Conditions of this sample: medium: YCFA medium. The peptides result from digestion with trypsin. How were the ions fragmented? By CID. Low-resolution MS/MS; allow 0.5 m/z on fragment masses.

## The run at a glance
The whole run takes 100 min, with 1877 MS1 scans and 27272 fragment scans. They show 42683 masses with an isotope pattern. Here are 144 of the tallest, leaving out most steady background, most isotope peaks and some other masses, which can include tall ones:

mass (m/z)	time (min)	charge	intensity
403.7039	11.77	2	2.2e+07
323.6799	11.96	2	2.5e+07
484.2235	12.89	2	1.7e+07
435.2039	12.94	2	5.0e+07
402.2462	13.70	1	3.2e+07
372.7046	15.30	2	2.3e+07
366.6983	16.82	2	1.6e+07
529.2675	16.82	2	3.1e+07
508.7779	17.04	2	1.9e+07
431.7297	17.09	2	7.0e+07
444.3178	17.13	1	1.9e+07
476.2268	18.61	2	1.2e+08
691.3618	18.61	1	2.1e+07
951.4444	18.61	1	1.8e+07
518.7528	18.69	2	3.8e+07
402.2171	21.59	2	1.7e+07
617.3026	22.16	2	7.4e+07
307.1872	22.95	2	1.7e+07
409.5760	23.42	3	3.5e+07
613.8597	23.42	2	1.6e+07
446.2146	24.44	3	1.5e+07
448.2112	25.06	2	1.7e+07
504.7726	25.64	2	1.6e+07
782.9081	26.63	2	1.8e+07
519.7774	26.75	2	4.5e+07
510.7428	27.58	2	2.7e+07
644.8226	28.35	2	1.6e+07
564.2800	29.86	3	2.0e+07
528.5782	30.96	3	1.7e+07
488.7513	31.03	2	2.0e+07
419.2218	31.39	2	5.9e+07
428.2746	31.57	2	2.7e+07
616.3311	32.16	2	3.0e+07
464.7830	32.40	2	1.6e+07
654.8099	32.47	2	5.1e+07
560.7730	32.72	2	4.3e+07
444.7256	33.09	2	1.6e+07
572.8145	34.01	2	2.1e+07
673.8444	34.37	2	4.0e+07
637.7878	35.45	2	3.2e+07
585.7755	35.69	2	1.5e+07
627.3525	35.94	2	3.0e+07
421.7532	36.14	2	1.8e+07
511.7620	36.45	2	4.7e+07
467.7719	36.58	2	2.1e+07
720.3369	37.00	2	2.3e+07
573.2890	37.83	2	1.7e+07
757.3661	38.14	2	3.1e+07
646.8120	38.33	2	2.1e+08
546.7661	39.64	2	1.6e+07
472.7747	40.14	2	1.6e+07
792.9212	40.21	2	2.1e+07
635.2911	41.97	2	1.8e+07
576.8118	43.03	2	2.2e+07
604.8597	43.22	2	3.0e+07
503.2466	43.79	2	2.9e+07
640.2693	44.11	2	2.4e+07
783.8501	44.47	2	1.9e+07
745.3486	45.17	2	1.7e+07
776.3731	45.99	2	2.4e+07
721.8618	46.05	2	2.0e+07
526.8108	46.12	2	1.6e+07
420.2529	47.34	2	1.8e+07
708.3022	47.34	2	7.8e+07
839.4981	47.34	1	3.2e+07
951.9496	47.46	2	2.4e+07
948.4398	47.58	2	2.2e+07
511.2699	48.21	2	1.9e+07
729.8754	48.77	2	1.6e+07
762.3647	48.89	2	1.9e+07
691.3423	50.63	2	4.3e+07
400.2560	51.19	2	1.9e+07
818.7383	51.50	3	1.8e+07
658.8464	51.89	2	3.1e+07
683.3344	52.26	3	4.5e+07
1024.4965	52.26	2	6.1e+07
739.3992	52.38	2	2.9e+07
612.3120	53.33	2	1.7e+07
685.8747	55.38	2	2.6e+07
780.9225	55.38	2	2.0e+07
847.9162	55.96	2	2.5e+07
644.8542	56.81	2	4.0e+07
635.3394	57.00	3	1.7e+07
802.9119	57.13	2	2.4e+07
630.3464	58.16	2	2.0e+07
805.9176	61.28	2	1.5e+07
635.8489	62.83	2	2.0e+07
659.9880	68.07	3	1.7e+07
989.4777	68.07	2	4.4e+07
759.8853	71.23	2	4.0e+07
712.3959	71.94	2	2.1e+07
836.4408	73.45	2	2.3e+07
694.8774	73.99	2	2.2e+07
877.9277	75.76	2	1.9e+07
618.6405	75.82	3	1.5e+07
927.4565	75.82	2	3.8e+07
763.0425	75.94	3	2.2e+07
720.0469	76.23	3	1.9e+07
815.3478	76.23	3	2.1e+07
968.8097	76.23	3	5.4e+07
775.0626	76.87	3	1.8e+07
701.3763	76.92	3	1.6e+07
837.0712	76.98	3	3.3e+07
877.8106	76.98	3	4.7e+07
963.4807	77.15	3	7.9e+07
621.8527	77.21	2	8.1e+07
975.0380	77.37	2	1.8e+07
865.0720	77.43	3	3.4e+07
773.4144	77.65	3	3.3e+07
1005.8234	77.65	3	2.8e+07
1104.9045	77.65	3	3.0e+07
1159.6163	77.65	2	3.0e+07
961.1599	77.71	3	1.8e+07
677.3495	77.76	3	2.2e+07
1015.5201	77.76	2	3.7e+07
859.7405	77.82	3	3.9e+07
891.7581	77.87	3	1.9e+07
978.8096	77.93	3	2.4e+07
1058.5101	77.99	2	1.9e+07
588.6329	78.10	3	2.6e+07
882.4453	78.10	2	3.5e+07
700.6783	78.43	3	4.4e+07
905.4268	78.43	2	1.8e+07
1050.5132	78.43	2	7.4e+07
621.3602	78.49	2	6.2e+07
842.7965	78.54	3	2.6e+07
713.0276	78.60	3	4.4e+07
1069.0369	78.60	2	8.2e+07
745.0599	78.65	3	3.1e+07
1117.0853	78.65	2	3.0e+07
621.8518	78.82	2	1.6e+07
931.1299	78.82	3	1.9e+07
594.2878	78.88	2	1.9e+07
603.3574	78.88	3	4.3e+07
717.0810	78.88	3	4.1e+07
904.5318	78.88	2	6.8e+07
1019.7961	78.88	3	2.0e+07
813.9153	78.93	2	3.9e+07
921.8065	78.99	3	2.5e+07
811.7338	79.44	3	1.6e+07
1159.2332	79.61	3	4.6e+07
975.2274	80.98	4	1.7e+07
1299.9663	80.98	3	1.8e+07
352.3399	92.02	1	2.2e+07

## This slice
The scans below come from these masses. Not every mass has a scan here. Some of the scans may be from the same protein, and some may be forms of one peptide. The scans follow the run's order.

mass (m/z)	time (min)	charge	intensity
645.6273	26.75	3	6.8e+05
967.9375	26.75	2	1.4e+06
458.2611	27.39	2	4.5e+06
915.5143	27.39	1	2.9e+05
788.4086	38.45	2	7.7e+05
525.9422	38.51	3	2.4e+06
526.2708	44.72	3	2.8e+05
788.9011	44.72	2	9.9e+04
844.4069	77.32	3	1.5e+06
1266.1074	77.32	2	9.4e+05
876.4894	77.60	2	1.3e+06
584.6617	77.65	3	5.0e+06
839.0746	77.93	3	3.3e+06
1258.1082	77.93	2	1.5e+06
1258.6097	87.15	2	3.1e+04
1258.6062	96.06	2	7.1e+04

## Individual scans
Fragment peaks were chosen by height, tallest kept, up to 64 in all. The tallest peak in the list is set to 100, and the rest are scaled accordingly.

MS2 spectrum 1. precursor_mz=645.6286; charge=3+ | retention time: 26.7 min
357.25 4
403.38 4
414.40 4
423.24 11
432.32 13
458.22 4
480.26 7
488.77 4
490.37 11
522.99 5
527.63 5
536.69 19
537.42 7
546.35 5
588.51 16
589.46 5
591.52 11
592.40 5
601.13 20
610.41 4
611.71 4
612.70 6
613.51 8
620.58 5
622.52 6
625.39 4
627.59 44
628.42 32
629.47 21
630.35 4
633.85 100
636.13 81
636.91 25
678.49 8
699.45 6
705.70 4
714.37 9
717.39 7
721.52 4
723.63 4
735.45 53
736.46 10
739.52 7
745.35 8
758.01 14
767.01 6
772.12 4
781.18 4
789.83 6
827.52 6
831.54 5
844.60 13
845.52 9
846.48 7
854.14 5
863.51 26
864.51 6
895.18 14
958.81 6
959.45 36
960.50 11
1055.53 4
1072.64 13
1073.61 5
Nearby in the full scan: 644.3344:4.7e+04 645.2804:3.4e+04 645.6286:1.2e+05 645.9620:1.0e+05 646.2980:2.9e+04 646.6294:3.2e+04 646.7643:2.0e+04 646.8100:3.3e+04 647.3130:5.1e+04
Proposed sequence: NNQTGN[Deamidated]DVDIQGSTSQQK
Probability correct: 0.95
Source protein: Glucose-6-phosphate isomerase (pgi, A0A1M5WR47, Butyrivibrio fibrisolvens)
Assignments: 403.38 = y3, 490.37 = y4, 591.52 = y5, 678.49 = y6, 735.45 = y7, 863.51 = y8, 432.32 = y8++, 546.35 = y10++, 739.52 = y14++, 854.14 = y16++, 357.25 = b3, 458.22 = b4, 745.35 = b7, 959.45 = b9, 1072.64 = b10, 536.69 = b10++, 601.13 = b11++, 767.01 = b15++, 895.18 = b17++, 1055.53 = b10-NH3, 714.37 = b14-H2O++, 758.01 = b15-H2O++, 592.40 = y5 M+1, 736.46 = y7 M+1, 864.51 = y8 M+1, 960.50 = b9 M+1

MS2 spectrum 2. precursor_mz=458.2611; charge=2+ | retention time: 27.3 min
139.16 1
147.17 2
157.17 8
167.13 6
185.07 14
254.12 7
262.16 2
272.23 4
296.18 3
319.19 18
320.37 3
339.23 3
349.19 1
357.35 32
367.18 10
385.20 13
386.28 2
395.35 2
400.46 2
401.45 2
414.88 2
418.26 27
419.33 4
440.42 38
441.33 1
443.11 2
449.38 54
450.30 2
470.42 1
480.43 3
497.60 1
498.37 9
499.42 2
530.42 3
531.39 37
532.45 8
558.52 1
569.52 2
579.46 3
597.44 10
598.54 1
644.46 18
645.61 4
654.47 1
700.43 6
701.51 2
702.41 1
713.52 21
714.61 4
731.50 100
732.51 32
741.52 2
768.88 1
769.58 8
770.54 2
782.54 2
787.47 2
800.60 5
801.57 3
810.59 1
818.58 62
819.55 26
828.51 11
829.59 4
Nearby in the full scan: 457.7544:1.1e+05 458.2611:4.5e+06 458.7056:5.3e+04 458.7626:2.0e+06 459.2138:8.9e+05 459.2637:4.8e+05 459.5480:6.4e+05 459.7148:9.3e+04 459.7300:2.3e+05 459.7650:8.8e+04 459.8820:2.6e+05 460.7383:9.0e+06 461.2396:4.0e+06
Proposed sequence: PSSIIVGDK
Probability correct: 0.99
Source protein: Glucose-6-phosphate isomerase (pgi, A0A1M5WR47, Butyrivibrio fibrisolvens)
Assignments: 147.17 = y1, 262.16 = y2, 319.19 = y3, 418.26 = y4, 531.39 = y5, 644.46 = y6, 731.50 = y7, 818.58 = y8, 185.07 = b2, 272.23 = b3, 385.20 = b4, 498.37 = b5, 597.44 = b6, 654.47 = b7, 769.58 = b8, 713.52 = y7-H2O, 800.60 = y8-H2O, 167.13 = b2-H2O, 254.12 = b3-H2O, 367.18 = b4-H2O, 480.43 = b5-H2O, 579.46 = b6-H2O, 157.17 = a2, 449.38 = precursor-H2O++, 386.28 = b4 M+1, 419.33 = y4 M+1, 499.42 = b5 M+1, 532.45 = y5 M+1, 598.54 = b6 M+1, 645.61 = y6 M+1, 714.61 = y7-H2O M+1, 732.51 = y7 M+1, 770.54 = b8 M+1, 819.55 = y8 M+1

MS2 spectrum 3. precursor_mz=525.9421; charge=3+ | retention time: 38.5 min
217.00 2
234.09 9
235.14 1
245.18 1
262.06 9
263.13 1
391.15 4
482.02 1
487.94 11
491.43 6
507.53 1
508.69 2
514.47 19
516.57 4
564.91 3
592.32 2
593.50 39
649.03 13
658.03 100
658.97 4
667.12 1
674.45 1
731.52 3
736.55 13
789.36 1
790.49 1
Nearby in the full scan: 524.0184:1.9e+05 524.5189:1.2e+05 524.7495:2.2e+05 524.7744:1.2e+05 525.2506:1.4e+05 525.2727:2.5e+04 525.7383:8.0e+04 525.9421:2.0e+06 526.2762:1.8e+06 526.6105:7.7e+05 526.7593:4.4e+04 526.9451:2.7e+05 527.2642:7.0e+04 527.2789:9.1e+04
Proposed sequence: NFEGGRPSSIIVGDK
Probability correct: 0.90
Source protein: Glucose-6-phosphate isomerase (pgi, A0A1M5WR47, Butyrivibrio fibrisolvens)
Assignments: 564.91 = y11++, 593.50 = y12++, 391.15 = b3, 514.47 = b10-H2O++, 234.09 = a2, 262.06 = y2 or b2, 649.03 = b13-H2O++ or y13-H2O++, 658.03 = y13++ or b13++

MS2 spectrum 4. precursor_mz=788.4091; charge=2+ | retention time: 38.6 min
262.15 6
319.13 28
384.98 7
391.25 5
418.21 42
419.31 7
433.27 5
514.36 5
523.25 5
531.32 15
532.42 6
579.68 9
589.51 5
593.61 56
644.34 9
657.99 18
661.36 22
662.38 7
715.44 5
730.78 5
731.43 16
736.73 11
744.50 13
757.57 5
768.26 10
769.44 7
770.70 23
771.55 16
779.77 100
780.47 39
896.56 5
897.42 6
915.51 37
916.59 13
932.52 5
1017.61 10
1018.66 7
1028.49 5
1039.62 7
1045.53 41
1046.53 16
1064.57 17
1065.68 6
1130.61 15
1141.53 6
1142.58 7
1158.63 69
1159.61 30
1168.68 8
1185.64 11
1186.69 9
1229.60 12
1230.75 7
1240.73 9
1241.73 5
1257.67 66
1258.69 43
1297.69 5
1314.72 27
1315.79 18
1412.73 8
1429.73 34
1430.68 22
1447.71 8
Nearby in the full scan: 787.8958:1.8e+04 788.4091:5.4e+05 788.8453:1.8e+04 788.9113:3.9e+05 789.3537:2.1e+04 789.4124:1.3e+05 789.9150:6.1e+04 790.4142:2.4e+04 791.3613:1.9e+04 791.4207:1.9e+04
Compared with scan 2, the neutral mass is about 660.30 Da heavier. Recurring here: that scan's y3, y4, y5 and y7. Moved by the same mass: that scan's b3 to 932.52 (b9 here), b4 to 1045.53 (b10 here), b5 to 1158.63 (b11 here), b6 to 1257.67 (b12 here), b8 to 1429.73 (b14 here).
Proposed sequence: NFEGGRPSSIIVGDK
Probability correct: 0.99
Source protein: Glucose-6-phosphate isomerase (pgi, A0A1M5WR47, Butyrivibrio fibrisolvens)
Assignments: 319.13 = y3, 418.21 = y4, 531.32 = y5, 731.43 = y7, 915.51 = y9, 1185.64 = y12, 593.61 = y12++, 391.25 = b3, 661.36 = b6, 932.52 = b9, 1045.53 = b10, 523.25 = b10++, 1158.63 = b11, 1257.67 = b12, 1429.73 = b14, 715.44 = b14++, 897.42 = y9-H2O, 1168.68 = y12-NH3, 1028.49 = b10-NH3, 1141.53 = b11-NH3, 1240.73 = b12-NH3, 1412.73 = b14-NH3, 1130.61 = a11, 644.34 = b6-NH3 or y6, 657.99 = y13++ or b13++, 1314.72 = y13 or b13, 779.77 = precursor-H2O++, 419.31 = y4 M+1, 532.42 = y5 M+1, 662.38 = b6 M+1, 916.59 = y9 M+1, 1046.53 = b10 M+1, 1159.61 = b11 M+1, 1186.69 = y12 M+1, 1241.73 = b12-NH3 M+1, 1258.69 = b12 M+1, 1430.68 = b14 M+1

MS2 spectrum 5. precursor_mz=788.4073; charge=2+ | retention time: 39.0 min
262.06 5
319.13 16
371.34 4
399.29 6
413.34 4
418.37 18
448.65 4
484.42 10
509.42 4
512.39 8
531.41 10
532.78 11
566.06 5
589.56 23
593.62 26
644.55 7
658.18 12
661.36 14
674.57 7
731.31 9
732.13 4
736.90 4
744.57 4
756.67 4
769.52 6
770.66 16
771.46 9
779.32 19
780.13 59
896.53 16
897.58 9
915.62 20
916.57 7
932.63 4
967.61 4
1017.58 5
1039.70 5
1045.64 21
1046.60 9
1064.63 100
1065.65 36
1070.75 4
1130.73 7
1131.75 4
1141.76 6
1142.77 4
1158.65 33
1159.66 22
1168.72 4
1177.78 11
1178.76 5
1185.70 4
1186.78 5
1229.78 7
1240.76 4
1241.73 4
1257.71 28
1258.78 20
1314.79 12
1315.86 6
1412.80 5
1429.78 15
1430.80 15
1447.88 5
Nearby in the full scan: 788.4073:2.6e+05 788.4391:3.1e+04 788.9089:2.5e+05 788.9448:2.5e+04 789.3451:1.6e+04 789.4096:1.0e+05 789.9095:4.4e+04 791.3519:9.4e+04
The same precursor as scan 4 and at about the same time. Recurring here: that scan's b12, b14, y3, y4, y5, y9, y12 and y12++.
Proposed sequence: NFEGGRPSSIIVGDK
Probability correct: 0.99
Source protein: Glucose-6-phosphate isomerase (pgi, A0A1M5WR47, Butyrivibrio fibrisolvens)
Assignments: 319.13 = y3, 418.37 = y4, 531.41 = y5, 644.55 = y6, 915.62 = y9, 1185.70 = y12, 593.62 = y12++, 661.36 = b6, 932.63 = b9, 1045.64 = b10, 1158.65 = b11, 1257.71 = b12, 1429.78 = b14, 1168.72 = y12-NH3, 1141.76 = b11-NH3, 1240.76 = b12-NH3, 1412.80 = b14-NH3, 1017.58 = a10, 1130.73 = a11, 1229.78 = a12, 658.18 = y13++ or b13++, 1314.79 = y13 or b13, 779.32 = precursor-H2O++, 916.57 = y9 M+1, 1046.60 = b10 M+1, 1142.77 = b11-NH3 M+1, 1159.66 = b11 M+1, 1258.78 = b12 M+1, 1430.80 = b14 M+1

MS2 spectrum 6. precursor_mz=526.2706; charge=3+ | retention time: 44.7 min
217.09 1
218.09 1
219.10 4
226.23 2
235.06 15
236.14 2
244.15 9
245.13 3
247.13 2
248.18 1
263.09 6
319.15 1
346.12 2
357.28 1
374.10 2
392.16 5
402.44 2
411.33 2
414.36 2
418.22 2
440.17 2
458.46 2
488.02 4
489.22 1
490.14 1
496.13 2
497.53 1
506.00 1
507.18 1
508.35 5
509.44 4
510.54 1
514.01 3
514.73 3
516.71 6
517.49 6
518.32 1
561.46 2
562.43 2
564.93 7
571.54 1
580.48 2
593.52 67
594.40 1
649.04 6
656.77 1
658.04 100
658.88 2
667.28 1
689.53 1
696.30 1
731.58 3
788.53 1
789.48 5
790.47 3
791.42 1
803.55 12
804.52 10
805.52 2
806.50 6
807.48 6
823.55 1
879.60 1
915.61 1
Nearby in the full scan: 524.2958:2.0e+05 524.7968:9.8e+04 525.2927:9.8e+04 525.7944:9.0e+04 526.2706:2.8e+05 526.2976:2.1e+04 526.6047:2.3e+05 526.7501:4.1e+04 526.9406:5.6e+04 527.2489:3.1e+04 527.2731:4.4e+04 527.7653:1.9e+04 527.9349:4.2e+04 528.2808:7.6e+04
Proposed sequence: N[Deamidated]FEGGRPSSIIVGDK
Probability correct: 0.95
Source protein: Glucose-6-phosphate isomerase (pgi, A0A1M5WR47, Butyrivibrio fibrisolvens)
Assignments: 418.22 = y4, 564.93 = y11++, 593.52 = y12++, 658.04 = y13++, 263.09 = b2, 392.16 = b3, 244.15 = y2-H2O, 235.06 = a2

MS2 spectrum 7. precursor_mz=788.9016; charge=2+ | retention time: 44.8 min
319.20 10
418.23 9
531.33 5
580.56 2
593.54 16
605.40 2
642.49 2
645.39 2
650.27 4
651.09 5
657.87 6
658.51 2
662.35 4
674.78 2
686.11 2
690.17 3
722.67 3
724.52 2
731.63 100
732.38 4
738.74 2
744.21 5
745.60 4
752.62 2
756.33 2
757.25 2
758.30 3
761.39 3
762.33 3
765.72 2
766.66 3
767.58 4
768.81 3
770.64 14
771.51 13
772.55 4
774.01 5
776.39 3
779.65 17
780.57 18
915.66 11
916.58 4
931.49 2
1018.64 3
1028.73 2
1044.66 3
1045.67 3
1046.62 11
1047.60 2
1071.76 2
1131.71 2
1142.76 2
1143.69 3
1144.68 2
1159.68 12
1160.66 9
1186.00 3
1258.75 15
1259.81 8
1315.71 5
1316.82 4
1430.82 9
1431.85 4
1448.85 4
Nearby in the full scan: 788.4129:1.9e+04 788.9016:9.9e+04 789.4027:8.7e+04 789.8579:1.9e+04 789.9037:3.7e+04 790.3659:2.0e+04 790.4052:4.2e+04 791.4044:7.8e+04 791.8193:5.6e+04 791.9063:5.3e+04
Relative to scan 4, the neutral mass is about 0.99 Da heavier. The peaks in common include that scan's y3, y4, y5, y9 and y12++.
Proposed sequence: N[Deamidated]FEGGRPSSIIVGDK
Probability correct: 0.90
Source protein: Glucose-6-phosphate isomerase (pgi, A0A1M5WR47, Butyrivibrio fibrisolvens)
Assignments: 319.20 = y3, 418.23 = y4, 531.33 = y5, 915.66 = y9, 1071.76 = y10, 593.54 = y12++, 662.35 = b6, 1046.62 = b10, 1159.68 = b11, 1258.75 = b12, 1315.71 = b13, 1430.82 = b14, 645.39 = b6-NH3, 1018.64 = a10, 1131.71 = a11, 731.63 = y7 or y14++, 779.65 = precursor-H2O++, 1047.60 = b10 M+1, 1160.66 = b11 M+1, 1259.81 = b12 M+1, 1316.82 = b13 M+1, 1431.85 = b14 M+1

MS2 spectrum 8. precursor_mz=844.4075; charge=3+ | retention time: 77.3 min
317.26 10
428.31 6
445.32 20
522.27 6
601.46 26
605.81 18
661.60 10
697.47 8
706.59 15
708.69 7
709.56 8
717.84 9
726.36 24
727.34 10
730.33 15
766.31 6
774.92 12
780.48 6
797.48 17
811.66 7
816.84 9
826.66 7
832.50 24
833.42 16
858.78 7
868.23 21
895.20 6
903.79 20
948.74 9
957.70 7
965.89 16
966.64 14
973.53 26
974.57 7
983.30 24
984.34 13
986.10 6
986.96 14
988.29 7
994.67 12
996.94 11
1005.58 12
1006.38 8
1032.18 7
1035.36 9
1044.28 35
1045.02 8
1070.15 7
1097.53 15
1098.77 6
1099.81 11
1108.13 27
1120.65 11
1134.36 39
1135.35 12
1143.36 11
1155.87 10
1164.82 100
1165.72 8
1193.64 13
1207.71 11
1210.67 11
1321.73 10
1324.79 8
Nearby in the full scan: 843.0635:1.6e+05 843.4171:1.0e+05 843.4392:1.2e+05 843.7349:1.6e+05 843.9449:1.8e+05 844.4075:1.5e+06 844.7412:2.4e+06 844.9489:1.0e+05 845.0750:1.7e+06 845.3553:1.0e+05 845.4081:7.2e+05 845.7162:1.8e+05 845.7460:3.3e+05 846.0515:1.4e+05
Proposed sequence: VM[Oxidation]FQGFAWNLNSFDQEGVQLGK
Probability correct: 0.99
Source protein: Glucose-6-phosphate isomerase (pgi, A0A1M5WR47, Butyrivibrio fibrisolvens)
Assignments: 317.26 = y3, 445.32 = y4, 601.46 = y6, 730.33 = y7, 973.53 = y9, 1120.65 = y10, 1321.73 = y12, 661.60 = y12++, 717.84 = y13++, 774.92 = y14++, 868.23 = y15++, 903.79 = y16++, 1005.58 = y18++, 1143.36 = y20++, 522.27 = b4, 726.36 = b6, 797.48 = b7, 1097.53 = b9, 1210.67 = b10, 1324.79 = b11, 706.59 = b12++, 965.89 = b16++, 994.67 = b17++, 1044.28 = b18++, 1108.13 = b19++, 1164.82 = b20++, 428.31 = y4-NH3, 1134.36 = y20-H2O++, 697.47 = b12-H2O++, 1207.71 = y11 or y21-H2O++, 727.34 = b6 M+1, 974.57 = y9 M+1

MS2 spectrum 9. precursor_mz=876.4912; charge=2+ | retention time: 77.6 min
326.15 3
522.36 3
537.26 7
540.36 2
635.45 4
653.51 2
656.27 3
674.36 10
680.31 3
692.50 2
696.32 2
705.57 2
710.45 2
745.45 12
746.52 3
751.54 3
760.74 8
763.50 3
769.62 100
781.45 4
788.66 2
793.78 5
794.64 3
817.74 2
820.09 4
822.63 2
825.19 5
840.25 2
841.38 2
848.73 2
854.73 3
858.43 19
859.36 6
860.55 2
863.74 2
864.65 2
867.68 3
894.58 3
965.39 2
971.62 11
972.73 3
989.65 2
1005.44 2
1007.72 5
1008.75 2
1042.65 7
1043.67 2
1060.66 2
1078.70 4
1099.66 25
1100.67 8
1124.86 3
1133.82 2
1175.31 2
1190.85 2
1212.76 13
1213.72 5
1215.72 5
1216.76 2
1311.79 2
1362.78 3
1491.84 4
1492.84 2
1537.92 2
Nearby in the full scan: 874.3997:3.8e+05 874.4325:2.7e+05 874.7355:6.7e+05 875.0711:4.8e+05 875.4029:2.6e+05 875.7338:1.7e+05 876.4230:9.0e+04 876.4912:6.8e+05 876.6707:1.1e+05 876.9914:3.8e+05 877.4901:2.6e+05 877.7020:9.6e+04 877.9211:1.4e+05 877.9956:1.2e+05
Proposed sequence: LTPEVLGALLAHFENK
Probability correct: 0.99
Source protein: Glucose-6-phosphate isomerase (pgi, A0A1M5WR47, Butyrivibrio fibrisolvens)
Assignments: 537.26 = y4, 674.36 = y5, 745.45 = y6, 858.43 = y7, 971.62 = y8, 1042.65 = y9, 1099.66 = y10, 1212.76 = y11, 1311.79 = y12, 1537.92 = y14, 769.62 = y14++, 820.09 = y15++, 540.36 = b5, 653.51 = b6, 710.45 = b7, 781.45 = b8, 894.58 = b9, 1007.72 = b10, 1078.70 = b11, 1215.72 = b12, 1362.78 = b13, 1491.84 = b14, 522.36 = b5-H2O, 635.45 = b6-H2O, 763.50 = b8-H2O, 989.65 = b10-H2O, 1060.66 = b11-H2O, 867.68 = precursor-H2O++, 746.52 = y6 M+1, 859.36 = y7 M+1, 972.73 = y8 M+1, 1008.75 = b10 M+1, 1043.67 = y9 M+1, 1100.67 = y10 M+1, 1213.72 = y11 M+1, 1216.76 = b12 M+1, 1492.84 = b14 M+1

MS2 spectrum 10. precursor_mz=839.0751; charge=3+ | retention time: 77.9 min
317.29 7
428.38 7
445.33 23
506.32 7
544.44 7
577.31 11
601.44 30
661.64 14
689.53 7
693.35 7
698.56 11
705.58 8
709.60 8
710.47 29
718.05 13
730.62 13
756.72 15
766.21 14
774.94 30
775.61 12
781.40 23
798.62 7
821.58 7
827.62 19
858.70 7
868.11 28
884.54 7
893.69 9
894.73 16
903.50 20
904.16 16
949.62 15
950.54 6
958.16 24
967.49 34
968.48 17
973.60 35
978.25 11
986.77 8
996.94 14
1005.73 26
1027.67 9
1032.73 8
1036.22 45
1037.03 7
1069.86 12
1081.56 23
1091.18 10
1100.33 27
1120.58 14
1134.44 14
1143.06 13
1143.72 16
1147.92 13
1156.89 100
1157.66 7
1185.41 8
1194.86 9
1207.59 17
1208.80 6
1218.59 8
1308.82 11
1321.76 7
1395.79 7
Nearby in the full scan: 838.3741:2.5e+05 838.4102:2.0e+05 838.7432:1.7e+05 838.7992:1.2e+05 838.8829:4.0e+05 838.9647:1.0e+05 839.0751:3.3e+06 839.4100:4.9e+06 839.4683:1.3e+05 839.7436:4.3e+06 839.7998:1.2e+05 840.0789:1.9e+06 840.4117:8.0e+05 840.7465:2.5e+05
Relative to scan 8, this peptide measures about 16.00 Da lighter. Shared peaks include scan 8's y12, y12++, y13++, y14++, y15++, y16++, y18++ and y20++. Shifted by that mass: scan 8's b4 to 506.32, b6 to 710.47, b7 to 781.40, b9 to 1081.56, b11 to 1308.82.
Proposed sequence: VMFQGFAWNLNSFDQEGVQLGK
Probability correct: 0.99
Source protein: Glucose-6-phosphate isomerase (pgi, A0A1M5WR47, Butyrivibrio fibrisolvens)
Assignments: 317.29 = y3, 445.33 = y4, 544.44 = y5, 601.44 = y6, 973.60 = y9, 1120.58 = y10, 1207.59 = y11, 1321.76 = y12, 661.64 = y12++, 718.05 = y13++, 774.94 = y14++, 868.11 = y15++, 903.50 = y16++, 1005.73 = y18++, 1069.86 = y19++, 1143.06 = y20++, 506.32 = b4, 710.47 = b6, 781.40 = b7, 967.49 = b8, 1081.56 = b9, 1308.82 = b11, 1395.79 = b12, 698.56 = b12++, 893.69 = b15++, 958.16 = b16++, 986.77 = b17++, 1036.22 = b18++, 1100.33 = b19++, 1156.89 = b20++, 428.38 = y4-NH3, 894.73 = y16-H2O++, 693.35 = b6-NH3, 689.53 = b12-H2O++, 884.54 = b15-H2O++, 1091.18 = b19-H2O++, 968.48 = b8 M+1

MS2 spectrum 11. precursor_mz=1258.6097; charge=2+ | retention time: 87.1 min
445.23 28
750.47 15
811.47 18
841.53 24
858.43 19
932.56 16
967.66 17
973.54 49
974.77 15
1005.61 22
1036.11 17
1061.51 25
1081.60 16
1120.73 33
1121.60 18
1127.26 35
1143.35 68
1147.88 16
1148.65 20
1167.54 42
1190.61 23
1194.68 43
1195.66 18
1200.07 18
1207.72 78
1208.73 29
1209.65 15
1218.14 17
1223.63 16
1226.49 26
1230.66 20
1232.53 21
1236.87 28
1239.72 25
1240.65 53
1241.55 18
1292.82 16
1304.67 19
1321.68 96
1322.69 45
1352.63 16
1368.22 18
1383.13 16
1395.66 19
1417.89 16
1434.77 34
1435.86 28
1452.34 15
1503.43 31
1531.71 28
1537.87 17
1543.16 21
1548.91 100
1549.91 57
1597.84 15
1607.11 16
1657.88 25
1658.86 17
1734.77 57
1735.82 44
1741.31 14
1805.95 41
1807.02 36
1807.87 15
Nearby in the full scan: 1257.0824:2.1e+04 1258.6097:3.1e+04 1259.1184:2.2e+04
Proposed sequence: VMFQGFAWNLNSFDQEGVQLGK with an M+1 precursor
Probability correct: 0.99
Source protein: Glucose-6-phosphate isomerase (pgi, A0A1M5WR47, Butyrivibrio fibrisolvens)
Assignments: 445.23 = y4, 858.43 = y8, 973.54 = y9, 1120.73 = y10, 1207.72 = y11, 1321.68 = y12, 1434.77 = y13, 1548.91 = y14, 1734.77 = y15, 1805.95 = y16, 1005.61 = y18++, 1143.35 = y20++, 967.66 = b8, 1081.60 = b9, 1194.68 = b10, 1395.66 = b12, 1657.88 = b14, 841.53 = y8-NH3, 1190.61 = y11-NH3, 1304.67 = y12-NH3, 1531.71 = y14-NH3, 1121.60 = y10 M+1, 1195.66 = b10 M+1, 1208.73 = y11 M+1, 1322.69 = y12 M+1, 1435.86 = y13 M+1, 1549.91 = y14 M+1, 1658.86 = b14 M+1, 1735.82 = y15 M+1, 1807.02 = y16 M+1

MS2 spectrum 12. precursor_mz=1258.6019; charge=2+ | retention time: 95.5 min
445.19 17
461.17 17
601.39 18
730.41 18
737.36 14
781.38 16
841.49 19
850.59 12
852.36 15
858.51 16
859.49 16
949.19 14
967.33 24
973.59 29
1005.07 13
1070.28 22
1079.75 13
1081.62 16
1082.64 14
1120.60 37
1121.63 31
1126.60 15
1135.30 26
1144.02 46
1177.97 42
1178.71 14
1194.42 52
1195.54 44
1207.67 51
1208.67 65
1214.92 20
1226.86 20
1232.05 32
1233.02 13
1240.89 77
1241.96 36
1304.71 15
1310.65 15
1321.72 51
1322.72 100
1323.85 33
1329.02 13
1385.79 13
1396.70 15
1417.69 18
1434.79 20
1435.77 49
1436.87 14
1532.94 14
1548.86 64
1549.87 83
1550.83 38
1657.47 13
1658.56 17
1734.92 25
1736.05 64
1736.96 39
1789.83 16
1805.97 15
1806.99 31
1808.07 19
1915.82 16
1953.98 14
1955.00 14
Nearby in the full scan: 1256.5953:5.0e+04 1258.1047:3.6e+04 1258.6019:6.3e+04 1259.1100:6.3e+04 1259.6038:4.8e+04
Relative to scan 10, this peptide measures about 0.99 Da heavier. The peaks in common include scan 10's b7, y6, y9, y10, y11, y12 and y19++.
Proposed sequence: VMFQGFAWN[Deamidated]LNSFDQEGVQLGK
Probability correct: 0.75
Also possible: VMFQGFAWNLN[Deamidated]SFDQEGVQLGK (confidence 0.20)
The peaks do not settle the modification site.
Source protein: Glucose-6-phosphate isomerase (pgi, A0A1M5WR47, Butyrivibrio fibrisolvens)
Assignments (best match): 601.39 = y6, 730.41 = y7, 858.51 = y8, 973.59 = y9, 1120.60 = y10, 1207.67 = y11, 1321.72 = y12, 1434.79 = y13, 1549.87 = y14, 1736.05 = y15, 1806.99 = y16, 1953.98 = y17, 1070.28 = y19++, 1144.02 = y20++, 781.38 = b7, 1396.70 = b12, 1915.82 = b16, 841.49 = y8-NH3, 1304.71 = y12-NH3, 1417.69 = y13-NH3, 859.49 = y15-H2O++, 1789.83 = y16-NH3, 1178.71 = b10-NH3, 1121.63 = y10 M+1, 1550.83 = y14 M+1, 1736.96 = y15 M+1, 1808.07 = y16 M+1, 1955.00 = y17 M+1

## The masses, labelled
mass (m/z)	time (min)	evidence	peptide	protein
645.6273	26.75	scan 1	NNQTGN[Deamidated]DVDIQGSTSQQK	pgi
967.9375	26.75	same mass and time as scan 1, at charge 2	NNQTGN[Deamidated]DVDIQGSTSQQK	pgi
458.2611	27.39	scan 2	PSSIIVGDK	pgi
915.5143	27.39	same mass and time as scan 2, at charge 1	PSSIIVGDK	pgi
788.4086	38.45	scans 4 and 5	NFEGGRPSSIIVGDK	pgi
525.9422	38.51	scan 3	NFEGGRPSSIIVGDK	pgi
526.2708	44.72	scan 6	N[Deamidated]FEGGRPSSIIVGDK	pgi
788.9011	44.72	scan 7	N[Deamidated]FEGGRPSSIIVGDK	pgi
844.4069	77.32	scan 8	VM[Oxidation]FQGFAWNLNSFDQEGVQLGK	pgi
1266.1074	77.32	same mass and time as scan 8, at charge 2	VM[Oxidation]FQGFAWNLNSFDQEGVQLGK	pgi
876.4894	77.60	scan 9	LTPEVLGALLAHFENK	pgi
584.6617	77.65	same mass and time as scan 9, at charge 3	LTPEVLGALLAHFENK	pgi
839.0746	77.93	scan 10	VMFQGFAWNLNSFDQEGVQLGK	pgi
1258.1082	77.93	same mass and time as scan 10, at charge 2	VMFQGFAWNLNSFDQEGVQLGK	pgi
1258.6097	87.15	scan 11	VMFQGFAWNLNSFDQEGVQLGK with an M+1 precursor	pgi
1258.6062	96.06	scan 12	VMFQGFAWN[Deamidated]LNSFDQEGVQLGK (site uncertain)	pgi

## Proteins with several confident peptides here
- Scans 1, 2, 3, 4, 5, 6, 7, 8, 9, 10, 11 and 12: 5 peptides of Glucose-6-phosphate isomerase (pgi, A0A1M5WR47, Butyrivibrio fibrisolvens). These scans cover residues 410-427 and 451-503 of its 527 residues.